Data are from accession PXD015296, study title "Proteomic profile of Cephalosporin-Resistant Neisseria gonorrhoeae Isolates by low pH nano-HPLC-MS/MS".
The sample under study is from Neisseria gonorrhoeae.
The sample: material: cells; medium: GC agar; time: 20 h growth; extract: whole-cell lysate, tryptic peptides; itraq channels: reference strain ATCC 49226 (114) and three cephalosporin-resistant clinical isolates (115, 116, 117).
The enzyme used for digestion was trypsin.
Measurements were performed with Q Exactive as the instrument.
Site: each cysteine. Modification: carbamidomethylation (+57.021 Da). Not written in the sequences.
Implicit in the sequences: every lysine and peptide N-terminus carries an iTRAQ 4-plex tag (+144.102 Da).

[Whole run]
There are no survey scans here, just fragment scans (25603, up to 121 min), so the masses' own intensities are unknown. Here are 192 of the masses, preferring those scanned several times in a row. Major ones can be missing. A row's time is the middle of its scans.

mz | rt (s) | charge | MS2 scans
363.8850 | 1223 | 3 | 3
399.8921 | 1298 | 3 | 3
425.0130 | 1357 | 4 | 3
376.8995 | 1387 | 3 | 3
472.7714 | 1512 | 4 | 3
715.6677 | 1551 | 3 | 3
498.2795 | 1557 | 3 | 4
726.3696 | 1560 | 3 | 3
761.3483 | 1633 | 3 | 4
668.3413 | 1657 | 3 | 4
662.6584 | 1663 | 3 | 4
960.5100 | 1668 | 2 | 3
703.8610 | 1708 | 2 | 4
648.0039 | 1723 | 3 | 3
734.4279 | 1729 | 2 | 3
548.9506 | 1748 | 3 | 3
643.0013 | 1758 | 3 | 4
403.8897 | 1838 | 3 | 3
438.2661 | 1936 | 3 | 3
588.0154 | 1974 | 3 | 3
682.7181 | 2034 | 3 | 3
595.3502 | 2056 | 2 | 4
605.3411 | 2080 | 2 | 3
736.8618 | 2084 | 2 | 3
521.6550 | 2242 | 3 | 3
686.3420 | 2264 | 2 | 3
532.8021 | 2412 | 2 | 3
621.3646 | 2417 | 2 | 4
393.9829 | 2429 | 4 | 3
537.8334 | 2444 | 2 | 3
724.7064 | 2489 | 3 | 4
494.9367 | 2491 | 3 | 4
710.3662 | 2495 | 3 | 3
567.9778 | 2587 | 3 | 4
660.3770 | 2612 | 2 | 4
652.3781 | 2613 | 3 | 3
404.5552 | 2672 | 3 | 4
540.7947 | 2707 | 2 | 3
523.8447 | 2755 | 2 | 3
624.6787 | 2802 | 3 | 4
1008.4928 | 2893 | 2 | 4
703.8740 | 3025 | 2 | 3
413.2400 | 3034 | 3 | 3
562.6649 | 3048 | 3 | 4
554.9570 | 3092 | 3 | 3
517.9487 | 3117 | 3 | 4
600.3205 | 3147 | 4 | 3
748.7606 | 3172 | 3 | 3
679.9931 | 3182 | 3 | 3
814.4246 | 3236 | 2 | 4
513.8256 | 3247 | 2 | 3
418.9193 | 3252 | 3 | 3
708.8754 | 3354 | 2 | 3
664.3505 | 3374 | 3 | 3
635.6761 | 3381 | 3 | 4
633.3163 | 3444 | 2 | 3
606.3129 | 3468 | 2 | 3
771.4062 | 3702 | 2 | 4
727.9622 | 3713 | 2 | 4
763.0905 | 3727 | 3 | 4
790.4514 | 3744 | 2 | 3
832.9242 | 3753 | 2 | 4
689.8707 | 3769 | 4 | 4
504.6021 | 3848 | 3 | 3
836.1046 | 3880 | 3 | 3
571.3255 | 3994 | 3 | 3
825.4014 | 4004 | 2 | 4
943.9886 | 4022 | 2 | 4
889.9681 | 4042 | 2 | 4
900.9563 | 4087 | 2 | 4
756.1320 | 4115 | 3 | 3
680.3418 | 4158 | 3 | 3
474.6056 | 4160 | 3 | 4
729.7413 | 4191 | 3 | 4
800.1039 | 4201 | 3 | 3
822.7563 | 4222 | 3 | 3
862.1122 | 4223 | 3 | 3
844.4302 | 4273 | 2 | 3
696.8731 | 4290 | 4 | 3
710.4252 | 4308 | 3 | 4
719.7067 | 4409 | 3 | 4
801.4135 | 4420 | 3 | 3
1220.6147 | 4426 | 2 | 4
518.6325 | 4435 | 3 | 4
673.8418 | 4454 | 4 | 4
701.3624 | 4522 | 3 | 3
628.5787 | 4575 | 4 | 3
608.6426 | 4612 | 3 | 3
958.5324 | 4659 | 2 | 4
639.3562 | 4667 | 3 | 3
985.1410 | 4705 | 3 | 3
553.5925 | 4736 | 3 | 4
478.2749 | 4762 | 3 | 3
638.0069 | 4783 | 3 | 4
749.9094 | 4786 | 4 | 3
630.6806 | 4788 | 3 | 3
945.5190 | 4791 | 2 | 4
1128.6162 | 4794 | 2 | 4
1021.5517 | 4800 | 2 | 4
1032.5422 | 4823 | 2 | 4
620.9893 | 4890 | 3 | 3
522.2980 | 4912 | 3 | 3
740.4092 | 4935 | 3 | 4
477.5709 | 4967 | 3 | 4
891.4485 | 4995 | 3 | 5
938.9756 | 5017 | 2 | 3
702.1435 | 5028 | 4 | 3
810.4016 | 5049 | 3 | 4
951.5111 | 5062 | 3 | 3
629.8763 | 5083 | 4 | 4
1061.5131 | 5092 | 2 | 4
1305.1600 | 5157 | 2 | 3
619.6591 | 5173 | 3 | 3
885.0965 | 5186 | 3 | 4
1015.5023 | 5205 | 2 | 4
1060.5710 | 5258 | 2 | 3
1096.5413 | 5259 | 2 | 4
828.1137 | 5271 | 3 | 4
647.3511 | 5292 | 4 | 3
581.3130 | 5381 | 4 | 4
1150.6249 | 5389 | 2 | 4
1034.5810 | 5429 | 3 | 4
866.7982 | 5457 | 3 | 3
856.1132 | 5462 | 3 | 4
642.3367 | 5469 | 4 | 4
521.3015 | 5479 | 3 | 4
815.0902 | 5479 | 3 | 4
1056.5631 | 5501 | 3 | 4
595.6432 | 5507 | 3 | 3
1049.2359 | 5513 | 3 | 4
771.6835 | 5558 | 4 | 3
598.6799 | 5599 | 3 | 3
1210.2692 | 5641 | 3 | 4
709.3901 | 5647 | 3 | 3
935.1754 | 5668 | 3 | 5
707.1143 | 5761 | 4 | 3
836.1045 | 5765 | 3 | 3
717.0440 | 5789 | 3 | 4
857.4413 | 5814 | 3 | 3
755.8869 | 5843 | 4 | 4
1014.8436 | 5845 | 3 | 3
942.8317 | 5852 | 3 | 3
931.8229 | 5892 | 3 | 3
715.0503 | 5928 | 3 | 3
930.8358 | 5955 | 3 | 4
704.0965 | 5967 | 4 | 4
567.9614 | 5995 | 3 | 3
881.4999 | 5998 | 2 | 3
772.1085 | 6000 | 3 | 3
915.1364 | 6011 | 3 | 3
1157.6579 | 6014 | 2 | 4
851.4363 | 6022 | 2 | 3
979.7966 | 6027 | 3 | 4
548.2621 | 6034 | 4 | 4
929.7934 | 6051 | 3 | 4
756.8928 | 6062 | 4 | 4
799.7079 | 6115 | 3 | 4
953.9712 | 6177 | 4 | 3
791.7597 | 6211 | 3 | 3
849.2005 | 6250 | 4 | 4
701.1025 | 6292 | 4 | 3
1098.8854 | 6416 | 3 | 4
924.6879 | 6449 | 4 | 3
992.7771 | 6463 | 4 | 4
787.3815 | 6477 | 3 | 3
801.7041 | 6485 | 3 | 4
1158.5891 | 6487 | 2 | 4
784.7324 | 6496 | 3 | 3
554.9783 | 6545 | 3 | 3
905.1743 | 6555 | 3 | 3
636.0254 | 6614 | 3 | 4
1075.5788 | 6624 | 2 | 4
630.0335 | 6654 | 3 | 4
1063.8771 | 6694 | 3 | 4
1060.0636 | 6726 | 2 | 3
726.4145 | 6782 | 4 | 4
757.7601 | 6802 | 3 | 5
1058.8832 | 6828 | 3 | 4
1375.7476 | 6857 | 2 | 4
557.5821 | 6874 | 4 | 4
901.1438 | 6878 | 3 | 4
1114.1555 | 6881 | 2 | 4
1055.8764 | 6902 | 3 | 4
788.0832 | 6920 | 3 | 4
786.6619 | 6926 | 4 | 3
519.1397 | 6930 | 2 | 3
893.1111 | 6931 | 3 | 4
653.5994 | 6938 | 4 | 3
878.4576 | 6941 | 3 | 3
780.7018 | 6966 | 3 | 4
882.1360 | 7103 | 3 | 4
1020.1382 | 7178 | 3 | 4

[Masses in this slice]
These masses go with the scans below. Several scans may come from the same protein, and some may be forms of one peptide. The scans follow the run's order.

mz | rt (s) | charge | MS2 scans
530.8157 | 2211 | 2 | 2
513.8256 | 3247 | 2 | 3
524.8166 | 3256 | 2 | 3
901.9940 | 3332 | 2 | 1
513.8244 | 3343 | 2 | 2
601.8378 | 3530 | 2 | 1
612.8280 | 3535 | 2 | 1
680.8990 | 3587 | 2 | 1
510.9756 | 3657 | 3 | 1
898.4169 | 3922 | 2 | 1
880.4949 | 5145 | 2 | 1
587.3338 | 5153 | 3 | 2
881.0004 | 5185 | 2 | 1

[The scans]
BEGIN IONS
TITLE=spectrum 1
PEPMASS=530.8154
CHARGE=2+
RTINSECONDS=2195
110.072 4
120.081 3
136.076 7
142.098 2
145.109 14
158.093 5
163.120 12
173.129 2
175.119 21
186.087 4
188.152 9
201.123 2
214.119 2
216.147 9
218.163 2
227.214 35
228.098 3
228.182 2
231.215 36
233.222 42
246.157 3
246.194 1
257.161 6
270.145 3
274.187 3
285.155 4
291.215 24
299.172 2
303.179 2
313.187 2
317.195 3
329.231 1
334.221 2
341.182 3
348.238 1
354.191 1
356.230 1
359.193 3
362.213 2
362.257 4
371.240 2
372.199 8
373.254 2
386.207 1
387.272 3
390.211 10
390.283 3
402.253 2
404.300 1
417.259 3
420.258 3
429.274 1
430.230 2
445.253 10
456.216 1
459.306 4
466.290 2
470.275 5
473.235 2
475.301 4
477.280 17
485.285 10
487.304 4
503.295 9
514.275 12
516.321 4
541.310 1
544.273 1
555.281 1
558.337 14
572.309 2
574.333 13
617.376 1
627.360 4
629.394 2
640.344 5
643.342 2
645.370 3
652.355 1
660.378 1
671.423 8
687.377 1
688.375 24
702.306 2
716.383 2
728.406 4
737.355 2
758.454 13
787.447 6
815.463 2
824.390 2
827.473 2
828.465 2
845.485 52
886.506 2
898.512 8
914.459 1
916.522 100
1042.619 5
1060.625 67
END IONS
Marked peaks: y1 175.119; y2 274.187; y3 373.254; y4 487.304; y5 558.337; y6 671.423; y7 758.454; y8 845.485; b1 216.147; b2 303.179; b3 390.211; b4 503.295; b5 574.333; b6 688.375; b7 787.447; b8 886.506; y1-NH3 158.093; y2-NH3 257.161; y3-NH3 356.230; y4-NH3 470.275; y5-NH3 541.310; y8-H2O 827.473; y8-NH3 828.465; b3-H2O 372.199; b4-H2O 485.285; a1 188.152; a3 362.213; a4 475.301; a6 660.378; precursor 1060.625; int. ANV 285.155; int. IAN 299.172; int. NVV 313.187; int. SSIA 359.193; int. SIAN 386.207; cleaved tag 145.109
What it could be:
1. ASSIANVVR (99%)
Likely co-fragmented peptide: TAQSLTSNYGEK [z=3] - y1 291.215; b2 317.195; y2 420.258; b3 445.253; y3 477.280; y4 640.344; b5 645.370

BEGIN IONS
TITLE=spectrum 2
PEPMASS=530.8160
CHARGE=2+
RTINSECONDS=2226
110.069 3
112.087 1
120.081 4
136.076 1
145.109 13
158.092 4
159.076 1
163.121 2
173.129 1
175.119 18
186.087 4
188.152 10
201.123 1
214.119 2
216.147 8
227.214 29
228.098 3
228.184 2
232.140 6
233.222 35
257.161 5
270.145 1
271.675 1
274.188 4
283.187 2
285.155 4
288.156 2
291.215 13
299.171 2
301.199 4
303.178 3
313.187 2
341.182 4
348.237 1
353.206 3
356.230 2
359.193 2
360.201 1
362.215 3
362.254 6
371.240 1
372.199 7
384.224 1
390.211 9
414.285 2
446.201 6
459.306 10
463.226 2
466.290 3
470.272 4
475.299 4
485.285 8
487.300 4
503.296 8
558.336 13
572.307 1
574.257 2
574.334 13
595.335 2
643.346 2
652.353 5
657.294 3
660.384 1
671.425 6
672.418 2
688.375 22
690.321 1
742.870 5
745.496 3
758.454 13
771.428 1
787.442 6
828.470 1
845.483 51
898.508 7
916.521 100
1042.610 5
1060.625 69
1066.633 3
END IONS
The same precursor as scan 1. The peaks in common include that scan's b7, y1, y2, y4, y5, y6, y7 and y8.
Marked peaks: y1 175.119; y2 274.188; y4 487.300; y5 558.336; y6 671.425; y7 758.454; y8 845.483; b1 216.147; b2 303.178; b3 390.211; b4 503.296; b5 574.334; b6 688.375; b7 787.442; y1-NH3 158.092; y2-NH3 257.161; y3-NH3 356.230; y4-NH3 470.272; b3-H2O 372.199; b4-H2O 485.285; a1 188.152; a3 362.215; a4 475.299; a6 660.384; precursor 1060.625; int. SSI-H2O 270.145; int. ANV 285.155; int. SSI 288.156; int. IAN 299.171; int. NVV 313.187; int. SSIA 359.193; int. ANVV 384.224; immonium R-NH3 112.087; cleaved tag 145.109
What it could be:
1. ASSIANVVR (99%)

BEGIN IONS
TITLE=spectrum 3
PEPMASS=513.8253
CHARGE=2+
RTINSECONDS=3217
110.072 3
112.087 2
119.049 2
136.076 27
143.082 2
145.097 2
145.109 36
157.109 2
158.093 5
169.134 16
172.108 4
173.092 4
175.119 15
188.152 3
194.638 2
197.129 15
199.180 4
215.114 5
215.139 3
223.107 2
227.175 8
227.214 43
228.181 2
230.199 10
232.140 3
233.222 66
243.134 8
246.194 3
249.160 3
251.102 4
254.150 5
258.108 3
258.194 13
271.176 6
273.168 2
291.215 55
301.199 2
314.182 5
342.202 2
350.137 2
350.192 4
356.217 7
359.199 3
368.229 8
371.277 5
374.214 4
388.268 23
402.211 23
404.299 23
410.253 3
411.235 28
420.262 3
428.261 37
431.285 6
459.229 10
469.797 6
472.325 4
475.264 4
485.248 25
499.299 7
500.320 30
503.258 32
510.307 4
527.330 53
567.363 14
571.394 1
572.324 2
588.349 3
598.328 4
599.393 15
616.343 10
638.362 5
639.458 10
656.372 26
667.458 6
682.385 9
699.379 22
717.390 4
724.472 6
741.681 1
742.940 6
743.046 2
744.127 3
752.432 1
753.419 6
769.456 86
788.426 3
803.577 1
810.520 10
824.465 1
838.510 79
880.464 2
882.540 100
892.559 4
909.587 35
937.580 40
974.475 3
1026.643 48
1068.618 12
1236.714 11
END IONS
Marked peaks: y1 175.119; y2 232.140; y4 428.261; y5 527.330; y6 656.372; y7 769.456; b1 258.194; b2 371.277; b3 500.320; b4 599.393; y1-H2O 157.109; y1-NH3 158.093; y2-NH3 215.114; y3-NH3 314.182; y4-H2O 410.253; y4-NH3 411.235; y5-NH3 510.307; y6-H2O 638.362; y7-NH3 752.432; a1 230.199; a3 472.325; a4 571.394; precursor 1026.643; int. PVG 254.150; int. LEV 342.202; immonium R-NH3 112.087; cleaved tag 145.109
What it could be:
1. ILEVPVGR (99%)
Likely co-fragmented peptide: AGETITAADYIK [z=3] - b2 273.168; y1 291.215; b3 402.211; y2 404.299; b4 503.258; y3 567.363; b5 616.343; y4 682.385; b6 717.390; b7 788.426; y6 824.465

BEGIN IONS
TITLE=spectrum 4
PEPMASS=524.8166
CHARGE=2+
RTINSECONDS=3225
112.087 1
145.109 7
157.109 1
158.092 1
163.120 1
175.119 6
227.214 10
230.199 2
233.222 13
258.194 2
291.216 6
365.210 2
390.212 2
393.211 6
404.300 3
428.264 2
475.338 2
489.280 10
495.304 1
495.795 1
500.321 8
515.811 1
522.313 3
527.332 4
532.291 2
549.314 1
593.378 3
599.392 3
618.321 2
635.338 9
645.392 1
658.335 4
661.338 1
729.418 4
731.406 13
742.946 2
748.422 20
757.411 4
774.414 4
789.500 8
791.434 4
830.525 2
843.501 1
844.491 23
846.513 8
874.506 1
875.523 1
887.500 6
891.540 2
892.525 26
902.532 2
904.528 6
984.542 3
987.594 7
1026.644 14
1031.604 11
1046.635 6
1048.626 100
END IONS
Marked peaks: y1 175.119; y4 428.264; y5 527.332; y7 791.434; b1 258.194; b7 874.506; y1-H2O 157.109; y1-NH3 158.092; y6-NH3 661.338; y7-NH3 774.414; a1 230.199; a7 846.513; precursor-H2O++ 515.811; precursor 1048.626; immonium R-NH3 112.087; cleaved tag 145.109
What it could be:
1. ILEVPVGR and a sodium ion in place of a proton (+21.982 Da), position not fixed by the fragments (40%)

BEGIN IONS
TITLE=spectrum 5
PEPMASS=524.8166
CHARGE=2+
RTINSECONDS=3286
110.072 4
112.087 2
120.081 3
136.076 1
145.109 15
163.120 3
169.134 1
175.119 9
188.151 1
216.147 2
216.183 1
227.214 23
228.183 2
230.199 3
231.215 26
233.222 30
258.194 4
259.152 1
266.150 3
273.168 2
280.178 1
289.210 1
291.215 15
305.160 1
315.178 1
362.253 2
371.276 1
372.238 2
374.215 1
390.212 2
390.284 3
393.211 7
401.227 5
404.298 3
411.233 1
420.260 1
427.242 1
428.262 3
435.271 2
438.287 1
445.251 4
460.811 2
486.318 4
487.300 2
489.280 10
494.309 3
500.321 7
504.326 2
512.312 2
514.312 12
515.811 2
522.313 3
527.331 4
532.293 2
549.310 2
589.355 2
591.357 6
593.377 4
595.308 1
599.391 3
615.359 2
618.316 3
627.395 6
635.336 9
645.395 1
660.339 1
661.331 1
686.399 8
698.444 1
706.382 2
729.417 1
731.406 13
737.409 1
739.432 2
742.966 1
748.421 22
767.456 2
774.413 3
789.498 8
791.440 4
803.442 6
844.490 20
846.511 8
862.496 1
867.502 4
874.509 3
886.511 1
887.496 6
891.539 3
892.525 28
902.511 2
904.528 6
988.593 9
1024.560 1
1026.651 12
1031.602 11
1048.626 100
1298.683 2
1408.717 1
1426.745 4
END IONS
Marked peaks: y1 175.119; y4 428.262; y5 527.331; y7 791.440; b1 258.194; b2 371.276; b7 874.509; y4-NH3 411.233; y6-H2O 660.339; y6-NH3 661.331; y7-NH3 774.413; a1 230.199; a3 494.309; precursor-H2O++ 515.811; precursor 1048.626; immonium R-NH3 112.087; cleaved tag 145.109
What it could be:
1. ILEVPVGR plus a sodium ion in place of a proton (+21.982 Da), site not determined (40%)

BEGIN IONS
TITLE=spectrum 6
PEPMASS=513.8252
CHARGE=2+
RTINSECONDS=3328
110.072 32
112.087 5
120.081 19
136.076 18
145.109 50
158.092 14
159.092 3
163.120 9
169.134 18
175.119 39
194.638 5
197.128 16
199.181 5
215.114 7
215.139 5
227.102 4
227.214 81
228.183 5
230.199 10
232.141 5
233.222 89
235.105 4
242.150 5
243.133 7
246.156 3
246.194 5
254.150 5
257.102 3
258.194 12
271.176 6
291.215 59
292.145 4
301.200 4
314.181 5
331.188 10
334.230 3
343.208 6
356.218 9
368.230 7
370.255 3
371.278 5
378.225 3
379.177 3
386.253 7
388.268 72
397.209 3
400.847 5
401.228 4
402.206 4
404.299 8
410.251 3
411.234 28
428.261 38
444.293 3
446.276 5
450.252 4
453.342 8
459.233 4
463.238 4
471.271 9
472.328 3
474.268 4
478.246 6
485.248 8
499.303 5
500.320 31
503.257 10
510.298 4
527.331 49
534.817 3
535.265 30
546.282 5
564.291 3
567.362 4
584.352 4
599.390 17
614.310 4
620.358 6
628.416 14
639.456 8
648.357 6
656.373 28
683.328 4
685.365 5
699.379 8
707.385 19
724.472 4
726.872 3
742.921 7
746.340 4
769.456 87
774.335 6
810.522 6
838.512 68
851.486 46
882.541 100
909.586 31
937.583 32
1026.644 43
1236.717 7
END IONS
The same precursor as scan 3, but 2 min later. Recurring here: scan 3's b3, b4, y1, y2, y4, y5, y6 and y7.
Marked peaks: y1 175.119; y2 232.141; y4 428.261; y5 527.331; y6 656.373; y7 769.456; b1 258.194; b2 371.278; b3 500.320; b4 599.390; y1-NH3 158.092; y2-NH3 215.114; y3-NH3 314.181; y4-H2O 410.251; y4-NH3 411.234; a1 230.199; a3 472.328; precursor 1026.644; int. PVG 254.150; immonium R-NH3 112.087; cleaved tag 145.109
What it could be:
1. ILEVPVGR (99%)
Likely co-fragmented peptide: WPEGCHIAAVVR [z=3] - y4 444.293; b4 614.310; y6 628.416; b5 774.335

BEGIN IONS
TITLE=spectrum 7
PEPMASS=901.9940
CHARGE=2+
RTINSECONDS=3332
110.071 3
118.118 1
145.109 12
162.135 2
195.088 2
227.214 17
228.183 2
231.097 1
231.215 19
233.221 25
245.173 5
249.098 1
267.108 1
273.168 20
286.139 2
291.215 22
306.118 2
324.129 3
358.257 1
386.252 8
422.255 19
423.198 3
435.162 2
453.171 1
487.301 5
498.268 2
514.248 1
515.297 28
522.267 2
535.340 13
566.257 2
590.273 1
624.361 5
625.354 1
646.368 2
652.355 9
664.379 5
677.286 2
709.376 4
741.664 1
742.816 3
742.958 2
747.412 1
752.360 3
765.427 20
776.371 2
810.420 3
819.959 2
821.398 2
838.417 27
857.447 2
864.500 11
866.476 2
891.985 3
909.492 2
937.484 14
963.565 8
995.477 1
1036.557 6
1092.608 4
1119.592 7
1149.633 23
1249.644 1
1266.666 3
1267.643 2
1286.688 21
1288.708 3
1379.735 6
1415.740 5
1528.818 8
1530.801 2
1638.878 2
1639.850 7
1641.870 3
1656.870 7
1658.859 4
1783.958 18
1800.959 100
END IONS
Marked peaks: y1 291.215; y2 422.255; y3 535.340; y4 664.379; y5 765.427; y6 864.500; y7 963.565; y8 1092.608; y9 1149.633; y10 1286.688; y11 1415.740; y12 1528.818; b1 273.168; b2 386.252; b3 515.297; b4 652.355; b5 709.376; b6 838.417; b7 937.484; b8 1036.557; b11 1379.735; y4-H2O 646.368; y5-H2O 747.412; b3-NH3 498.268; b6-NH3 821.398; b9-H2O 1119.592; a1 245.173; a2 358.257; a3 487.301; a4 624.361; a6 810.420; a7 909.492; precursor-H2O++ 891.985; int. HG 195.088; int. TE 231.097; int. EH-H2O 249.098; int. EH 267.108; int. GEV 286.139; int. EHG-H2O 306.118; int. EHG 324.129; int. HGEV 423.198; int. EHGE 453.171; immonium H 110.071; cleaved tag 145.109
What it could be:
1. QLEHGEVVTELMK with an M+2 precursor (99%)

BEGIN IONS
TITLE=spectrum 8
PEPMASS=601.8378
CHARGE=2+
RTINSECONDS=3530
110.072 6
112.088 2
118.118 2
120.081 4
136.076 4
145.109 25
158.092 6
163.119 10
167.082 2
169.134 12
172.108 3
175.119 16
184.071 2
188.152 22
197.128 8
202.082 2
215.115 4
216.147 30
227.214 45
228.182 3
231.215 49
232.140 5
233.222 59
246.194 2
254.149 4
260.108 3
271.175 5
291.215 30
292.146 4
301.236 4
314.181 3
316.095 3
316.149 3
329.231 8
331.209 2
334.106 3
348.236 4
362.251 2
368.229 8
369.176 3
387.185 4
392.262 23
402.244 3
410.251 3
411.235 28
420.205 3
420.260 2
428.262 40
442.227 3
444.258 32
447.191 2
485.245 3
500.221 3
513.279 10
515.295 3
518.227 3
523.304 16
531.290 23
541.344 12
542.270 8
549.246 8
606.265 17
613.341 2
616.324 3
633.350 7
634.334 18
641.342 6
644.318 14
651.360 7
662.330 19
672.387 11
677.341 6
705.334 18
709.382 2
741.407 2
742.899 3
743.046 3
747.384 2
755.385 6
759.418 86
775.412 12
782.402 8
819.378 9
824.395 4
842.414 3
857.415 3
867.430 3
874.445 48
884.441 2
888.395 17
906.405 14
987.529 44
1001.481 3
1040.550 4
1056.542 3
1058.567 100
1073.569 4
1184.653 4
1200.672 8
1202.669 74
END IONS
Marked peaks: y1 175.119; y2 232.140; y3 331.209; y4 428.262; y5 541.344; y5++ 271.175; y6 672.387; y7 759.418; y8 874.445; y9 987.529; b1 216.147; b2 329.231; b3 444.258; b4 531.290; b5 662.330; b6 775.412; y1-NH3 158.092; y2-NH3 215.115; y3-NH3 314.181; y4-H2O 410.251; y4-NH3 411.235; y7-H2O 741.407; y8-NH3 857.415; b4-H2O 513.279; b5-H2O 644.318; a1 188.152; a2 301.236; a5 634.334; precursor 1202.669; int. PVG 254.149; int. DSM-H2O 316.095; int. IDS 316.149; int. DSM 334.106; int. IDSM 447.191; immonium R-NH3 112.088; cleaved tag 145.109
What it could be:
1. AIDSMIPVGR (99%)
Likely co-fragmented peptide: M[+15.9949]QEGVNSLMQMTK [z=3] - y1 291.215; y2 392.262; b2 420.205; y3 523.304; b3 549.246; b4 606.265; y4 651.360; b5 705.334; y5 782.402; b6 819.378; b7 906.405

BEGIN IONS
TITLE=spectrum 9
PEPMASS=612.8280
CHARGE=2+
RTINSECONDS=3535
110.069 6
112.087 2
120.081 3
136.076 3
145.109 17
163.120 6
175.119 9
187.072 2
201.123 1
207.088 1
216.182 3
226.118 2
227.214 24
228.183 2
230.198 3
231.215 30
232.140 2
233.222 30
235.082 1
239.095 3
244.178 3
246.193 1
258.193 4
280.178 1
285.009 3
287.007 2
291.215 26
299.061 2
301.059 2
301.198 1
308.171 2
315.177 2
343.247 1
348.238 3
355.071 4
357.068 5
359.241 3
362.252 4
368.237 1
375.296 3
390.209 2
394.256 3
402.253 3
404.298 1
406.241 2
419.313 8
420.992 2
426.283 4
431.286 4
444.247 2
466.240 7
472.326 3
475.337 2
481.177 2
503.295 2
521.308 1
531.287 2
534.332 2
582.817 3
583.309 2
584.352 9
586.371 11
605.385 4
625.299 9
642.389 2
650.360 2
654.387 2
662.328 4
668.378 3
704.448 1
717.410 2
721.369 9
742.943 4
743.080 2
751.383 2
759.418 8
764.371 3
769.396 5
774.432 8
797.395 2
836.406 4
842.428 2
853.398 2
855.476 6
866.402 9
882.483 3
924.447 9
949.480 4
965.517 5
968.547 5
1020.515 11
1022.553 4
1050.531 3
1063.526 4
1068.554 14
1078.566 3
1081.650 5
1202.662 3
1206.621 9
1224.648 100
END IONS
Marked peaks: nothing assigned
What it could be: not identified

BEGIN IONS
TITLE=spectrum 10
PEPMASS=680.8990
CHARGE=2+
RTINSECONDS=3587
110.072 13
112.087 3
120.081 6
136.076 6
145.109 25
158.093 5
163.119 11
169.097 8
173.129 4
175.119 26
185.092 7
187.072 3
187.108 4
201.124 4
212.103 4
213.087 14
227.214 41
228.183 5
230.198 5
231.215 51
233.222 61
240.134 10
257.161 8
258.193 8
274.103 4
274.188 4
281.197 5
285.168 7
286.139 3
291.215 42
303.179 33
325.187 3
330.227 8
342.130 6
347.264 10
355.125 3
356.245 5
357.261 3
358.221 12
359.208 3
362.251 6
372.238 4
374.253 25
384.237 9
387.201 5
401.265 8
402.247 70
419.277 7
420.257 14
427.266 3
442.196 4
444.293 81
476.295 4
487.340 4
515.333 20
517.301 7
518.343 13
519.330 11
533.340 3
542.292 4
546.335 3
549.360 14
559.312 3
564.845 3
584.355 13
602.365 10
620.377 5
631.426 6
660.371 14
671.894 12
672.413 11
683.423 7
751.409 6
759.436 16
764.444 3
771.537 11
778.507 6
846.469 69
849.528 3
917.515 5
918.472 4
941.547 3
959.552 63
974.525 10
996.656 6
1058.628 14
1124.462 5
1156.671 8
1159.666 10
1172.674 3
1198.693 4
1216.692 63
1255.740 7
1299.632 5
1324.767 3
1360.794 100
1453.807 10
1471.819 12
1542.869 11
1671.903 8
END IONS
Marked peaks: y1 175.119; y2 274.188; y4 444.293; y5 559.312; y6 660.371; y7 759.436; y8 846.469; y9 959.552; y10 1058.628; y11 1159.666; b2 303.179; b3 402.247; b4 515.333; b5 602.365; b8 917.515; b9 974.525; y1-NH3 158.093; y2-NH3 257.161; y4-NH3 427.266; y5-NH3 542.292; y9-H2O 941.547; b2-H2O 285.168; b3-H2O 384.237; b5-H2O 584.355; b6-H2O 683.423; a3 374.253; a4 487.340; precursor-H2O++ 671.894; precursor 1360.794; int. SV-H2O 169.097; int. TV-CO 173.129; int. SV 187.108; int. TV 201.124; int. TDG 274.103; int. DGI 286.139; immonium R-NH3 112.087; cleaved tag 145.109
What it could be:
1. GTVISVTDGIVR (99%)

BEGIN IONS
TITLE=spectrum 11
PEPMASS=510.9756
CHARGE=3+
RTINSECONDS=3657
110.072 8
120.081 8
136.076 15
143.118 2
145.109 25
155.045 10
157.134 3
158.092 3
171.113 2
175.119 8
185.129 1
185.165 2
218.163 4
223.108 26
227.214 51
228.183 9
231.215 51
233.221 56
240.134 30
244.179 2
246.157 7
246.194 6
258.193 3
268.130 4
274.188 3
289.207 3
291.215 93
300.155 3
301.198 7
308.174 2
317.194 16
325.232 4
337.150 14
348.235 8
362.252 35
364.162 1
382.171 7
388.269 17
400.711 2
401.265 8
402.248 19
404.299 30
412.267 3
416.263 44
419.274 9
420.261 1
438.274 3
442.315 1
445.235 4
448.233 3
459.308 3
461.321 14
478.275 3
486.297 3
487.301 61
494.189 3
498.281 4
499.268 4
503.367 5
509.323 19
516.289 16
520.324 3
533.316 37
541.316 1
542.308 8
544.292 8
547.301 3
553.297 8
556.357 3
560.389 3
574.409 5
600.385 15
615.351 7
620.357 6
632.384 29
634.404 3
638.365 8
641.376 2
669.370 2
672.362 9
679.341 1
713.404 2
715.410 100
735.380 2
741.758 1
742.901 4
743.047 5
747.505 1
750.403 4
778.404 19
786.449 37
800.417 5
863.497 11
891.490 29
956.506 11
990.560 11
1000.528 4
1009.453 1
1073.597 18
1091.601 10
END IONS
Marked peaks: y1 291.215; y2 419.274; y3 533.316; y4 632.384; b1 246.157; b2 317.194; b3 416.263; b4 487.301; b5 600.385; b6 715.410; b7 786.449; y1-NH3 274.188; y2-H2O 401.265; y2-NH3 402.248; y3-NH3 516.289; a1 218.163; a3 388.269; a4 459.308; int. AV-CO 143.118; int. AL-CO 157.134; int. AV 171.113; int. AL 185.129; int. ALD 300.155; cleaved tag 145.109
What it could be:
1. TAVALDAIVNQK (99%)
Likely co-fragmented peptide: HRDPGALVTYSGAAVLK [z=4] - y2 404.299; y3 503.367; b3 553.297; b6 778.404; b7 891.490; b8 990.560; b9 1091.601

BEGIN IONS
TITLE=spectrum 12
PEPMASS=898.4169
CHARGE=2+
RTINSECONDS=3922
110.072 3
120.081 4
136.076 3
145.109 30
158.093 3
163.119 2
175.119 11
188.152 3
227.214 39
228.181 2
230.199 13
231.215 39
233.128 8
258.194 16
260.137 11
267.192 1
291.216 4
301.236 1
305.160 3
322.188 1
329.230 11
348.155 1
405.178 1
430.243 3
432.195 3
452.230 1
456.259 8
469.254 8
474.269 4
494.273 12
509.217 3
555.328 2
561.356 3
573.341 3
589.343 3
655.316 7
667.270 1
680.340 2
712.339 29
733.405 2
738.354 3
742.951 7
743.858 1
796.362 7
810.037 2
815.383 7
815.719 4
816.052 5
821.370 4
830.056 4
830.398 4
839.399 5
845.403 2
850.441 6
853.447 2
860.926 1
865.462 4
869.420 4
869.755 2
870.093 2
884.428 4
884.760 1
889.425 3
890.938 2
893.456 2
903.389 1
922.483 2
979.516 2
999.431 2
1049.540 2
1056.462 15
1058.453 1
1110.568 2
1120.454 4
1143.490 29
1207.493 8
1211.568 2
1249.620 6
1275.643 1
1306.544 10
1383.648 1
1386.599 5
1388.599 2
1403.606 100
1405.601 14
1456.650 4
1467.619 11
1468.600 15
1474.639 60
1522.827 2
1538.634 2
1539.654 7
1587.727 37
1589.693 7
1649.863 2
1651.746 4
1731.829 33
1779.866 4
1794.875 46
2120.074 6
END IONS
Marked peaks: y1 175.119; y2 322.188; y3 469.254; y5 655.316; y7 903.389; y9 1120.454; y10 1207.493; y12 1467.619; y13 1538.634; b1 258.194; b2 329.230; b4 589.343; b6 733.405; b12 1474.639; y1-NH3 158.093; y2-NH3 305.160; y3-NH3 452.230; y6-CH4SO 738.354; y7-CH4SO 839.399; y8-CH4SO 999.431; y9-CH4SO 1056.462; y10-CH4SO 1143.490; y11-CH4SO 1306.544; y12-CH4SO 1403.606; b12-H2O 1456.650; a1 230.199; a2 301.236; precursor-H2O++ 889.425; int. PYS 348.155; int. PYSG 405.178; immonium F 120.081; immonium Y 136.076; cleaved tag 145.109
What it could be:
1. IAPYSGCTM[+15.9949]GEFFR (99%)

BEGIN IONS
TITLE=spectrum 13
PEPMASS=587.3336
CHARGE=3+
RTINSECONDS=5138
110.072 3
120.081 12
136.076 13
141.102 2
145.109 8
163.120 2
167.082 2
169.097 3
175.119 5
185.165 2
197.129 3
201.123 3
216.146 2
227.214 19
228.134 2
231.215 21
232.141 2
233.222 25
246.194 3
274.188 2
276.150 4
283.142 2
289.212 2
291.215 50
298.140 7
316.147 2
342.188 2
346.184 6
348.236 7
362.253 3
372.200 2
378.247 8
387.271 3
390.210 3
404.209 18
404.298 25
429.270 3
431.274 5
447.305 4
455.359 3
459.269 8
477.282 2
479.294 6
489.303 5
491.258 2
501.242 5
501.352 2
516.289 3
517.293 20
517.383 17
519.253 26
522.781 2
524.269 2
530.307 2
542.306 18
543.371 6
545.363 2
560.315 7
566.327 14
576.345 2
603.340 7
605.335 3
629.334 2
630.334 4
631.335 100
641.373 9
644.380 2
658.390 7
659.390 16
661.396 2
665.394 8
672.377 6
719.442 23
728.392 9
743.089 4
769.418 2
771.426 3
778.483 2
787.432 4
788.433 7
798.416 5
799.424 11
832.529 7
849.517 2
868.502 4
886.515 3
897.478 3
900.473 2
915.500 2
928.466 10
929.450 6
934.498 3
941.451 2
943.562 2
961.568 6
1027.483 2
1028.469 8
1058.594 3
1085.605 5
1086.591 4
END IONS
Marked peaks: y1 291.215; y2 404.298; y3 517.383; y5 719.442; y6 832.529; y7 961.568; b1 276.150; b2 404.209; b3 517.293; b4 631.335; b5 728.392; b6 799.424; b7 928.466; y1-NH3 274.188; y2-NH3 387.271; y7-H2O 943.562; a3 489.303; a4 603.340; a6 771.426; a7 900.473; int. PA-CO 141.102; int. PA 169.097; int. IS 201.123; int. LN 228.134; int. NPA 283.142; int. PAE 298.140; cleaved tag 145.109
What it could be:
1. MQLNPAEISDLIK (99%)

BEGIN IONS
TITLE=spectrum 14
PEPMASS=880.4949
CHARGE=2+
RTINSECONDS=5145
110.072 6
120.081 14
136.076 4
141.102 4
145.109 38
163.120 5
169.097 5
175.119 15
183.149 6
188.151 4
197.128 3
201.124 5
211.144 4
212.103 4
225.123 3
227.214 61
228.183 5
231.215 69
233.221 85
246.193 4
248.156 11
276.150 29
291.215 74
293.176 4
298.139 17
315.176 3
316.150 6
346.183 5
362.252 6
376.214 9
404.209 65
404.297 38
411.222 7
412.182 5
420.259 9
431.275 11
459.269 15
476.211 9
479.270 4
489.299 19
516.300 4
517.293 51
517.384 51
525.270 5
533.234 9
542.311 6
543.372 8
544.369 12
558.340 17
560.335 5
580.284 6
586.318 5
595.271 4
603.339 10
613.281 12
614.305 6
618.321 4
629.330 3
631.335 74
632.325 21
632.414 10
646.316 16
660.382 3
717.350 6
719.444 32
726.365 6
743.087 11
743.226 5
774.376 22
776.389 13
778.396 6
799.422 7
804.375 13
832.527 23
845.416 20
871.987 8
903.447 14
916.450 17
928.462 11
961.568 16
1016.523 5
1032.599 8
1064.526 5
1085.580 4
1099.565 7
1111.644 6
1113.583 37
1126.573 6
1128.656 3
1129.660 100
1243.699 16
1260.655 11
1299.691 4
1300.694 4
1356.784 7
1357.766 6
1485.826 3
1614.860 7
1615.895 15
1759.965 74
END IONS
The same neutral mass as scan 13, at another charge and at about the same time. The peaks in common include scan 13's b6, b7, y1, y2, y3, y5, y6 and y7.
Marked peaks: y1 291.215; y2 404.297; y3 517.384; y4 632.414; y5 719.444; y6 832.527; y7 961.568; y8 1032.599; y9 1129.660; y10 1243.699; y11 1356.784; b1 276.150; b2 404.209; b3 517.293; b4 631.335; b6 799.422; b7 928.462; y9-H2O 1111.644; b4-NH3 614.305; a1 248.156; a2 376.214; a3 489.299; a4 603.339; precursor-NH3++ 871.987; int. PA-CO 141.102; int. PA 169.097; int. IS 201.124; int. NP 212.103; int. PAE 298.139; int. ISD 316.150; int. PAEI 411.222; int. NPAE 412.182; int. PAEISD 613.281; cleaved tag 145.109
What it could be:
1. MQLNPAEISDLIK (99%)

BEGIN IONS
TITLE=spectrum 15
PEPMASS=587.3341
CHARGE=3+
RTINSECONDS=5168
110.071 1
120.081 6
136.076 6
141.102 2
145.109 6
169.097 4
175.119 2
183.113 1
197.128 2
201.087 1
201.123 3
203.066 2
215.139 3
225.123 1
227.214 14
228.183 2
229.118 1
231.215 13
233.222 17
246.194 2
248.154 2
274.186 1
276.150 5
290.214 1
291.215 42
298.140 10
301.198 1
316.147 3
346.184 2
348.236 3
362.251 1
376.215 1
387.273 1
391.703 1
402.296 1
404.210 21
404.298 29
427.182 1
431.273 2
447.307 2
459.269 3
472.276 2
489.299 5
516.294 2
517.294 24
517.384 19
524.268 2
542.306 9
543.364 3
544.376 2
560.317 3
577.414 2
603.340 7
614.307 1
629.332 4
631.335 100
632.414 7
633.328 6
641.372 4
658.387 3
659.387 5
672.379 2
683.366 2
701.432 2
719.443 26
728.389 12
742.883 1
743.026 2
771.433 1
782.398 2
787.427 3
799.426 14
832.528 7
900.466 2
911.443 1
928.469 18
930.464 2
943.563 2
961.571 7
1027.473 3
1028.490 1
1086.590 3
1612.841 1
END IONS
The same precursor as scan 13. Shared peaks include that scan's b6, b7, y1, y2, y3, y5, y6 and y7.
Marked peaks: y1 291.215; y2 404.298; y3 517.384; y4 632.414; y5 719.443; y6 832.528; y7 961.571; b1 276.150; b2 404.210; b3 517.294; b4 631.335; b5 728.389; b6 799.426; b7 928.469; y1-NH3 274.186; y2-NH3 387.273; y5-H2O 701.432; y7-H2O 943.563; b4-NH3 614.307; b6-NH3 782.398; b7-NH3 911.443; a1 248.154; a2 376.215; a3 489.299; a4 603.340; a6 771.433; int. PA-CO 141.102; int. PA 169.097; int. IS-H2O 183.113; int. AE 201.087; int. IS 201.123; int. SD 203.066; int. DL 229.118; int. PAE 298.140; cleaved tag 145.109
What it could be:
1. MQLNPAEISDLIK (99%)

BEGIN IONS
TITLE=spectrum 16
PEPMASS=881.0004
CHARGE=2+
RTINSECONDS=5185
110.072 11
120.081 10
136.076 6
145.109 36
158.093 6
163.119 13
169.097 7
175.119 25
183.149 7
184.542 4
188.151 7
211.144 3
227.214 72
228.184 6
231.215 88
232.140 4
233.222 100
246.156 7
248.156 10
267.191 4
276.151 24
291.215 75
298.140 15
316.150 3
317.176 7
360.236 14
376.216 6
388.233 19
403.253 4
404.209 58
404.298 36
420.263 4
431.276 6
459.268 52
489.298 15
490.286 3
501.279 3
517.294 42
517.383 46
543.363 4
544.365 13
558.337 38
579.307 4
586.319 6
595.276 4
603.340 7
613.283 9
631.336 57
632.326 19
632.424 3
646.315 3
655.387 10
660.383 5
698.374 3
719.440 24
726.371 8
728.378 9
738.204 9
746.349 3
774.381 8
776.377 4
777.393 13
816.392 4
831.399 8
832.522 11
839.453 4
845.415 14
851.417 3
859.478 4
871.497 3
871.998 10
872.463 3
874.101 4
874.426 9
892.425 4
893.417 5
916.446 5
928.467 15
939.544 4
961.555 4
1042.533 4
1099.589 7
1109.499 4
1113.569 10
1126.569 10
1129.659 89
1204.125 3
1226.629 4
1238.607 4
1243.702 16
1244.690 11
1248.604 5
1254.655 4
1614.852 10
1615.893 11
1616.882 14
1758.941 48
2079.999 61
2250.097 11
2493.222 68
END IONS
Marked peaks: y1 291.215; y2 404.298; y3 517.383; y5 719.440; y6 832.522; y9 1129.659; y10 1243.702; b1 276.151; b2 404.209; b3 517.294; b4 631.336; b7 928.467; a1 248.156; a2 376.216; a3 489.298; a4 603.340; precursor-H2O++ 871.497; int. PAE 298.140; int. ISD 316.150; int. PAEISD 613.283; cleaved tag 145.109; precursor-H2O++ isotope 871.998
What it could be:
1. MQLNPAEISDLIK with an M+1 precursor (99%)

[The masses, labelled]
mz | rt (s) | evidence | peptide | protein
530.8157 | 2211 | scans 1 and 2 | ASSIANVVR | atpA
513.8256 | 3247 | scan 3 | ILEVPVGR | atpA
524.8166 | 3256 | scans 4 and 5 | ILEVPVGR + a sodium ion in place of a proton (+21.982 Da) (site open) (only a guess) | atpA, if the peptide is right
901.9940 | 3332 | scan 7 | QLEHGEVVTELMK with an M+2 precursor | atpA
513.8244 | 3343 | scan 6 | ILEVPVGR | atpA
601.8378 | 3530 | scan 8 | AIDSMIPVGR | atpA
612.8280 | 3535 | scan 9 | unassigned | -
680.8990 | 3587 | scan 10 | GTVISVTDGIVR | atpA
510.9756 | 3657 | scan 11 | TAVALDAIVNQK | atpA
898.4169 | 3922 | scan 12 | IAPYSGCTM[+15.9949]GEFFR | atpA
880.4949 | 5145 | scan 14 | MQLNPAEISDLIK | atpA
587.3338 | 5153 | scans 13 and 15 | MQLNPAEISDLIK | atpA
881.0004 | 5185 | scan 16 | MQLNPAEISDLIK with an M+1 precursor | atpA

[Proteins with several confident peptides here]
- Scans 1, 2, 3, 6, 7, 8, 10, 11, 12, 13, 14, 15 and 16: 8 peptides of ATP synthase subunit alpha (atpA, Q5F4Z2). These scans cover residues 1-13, 29-40, 94-101, 152-161, 176-187, 202-210, 237-250 and 420-432 of its 515 residues. Scans 4 and 5 may belong here too.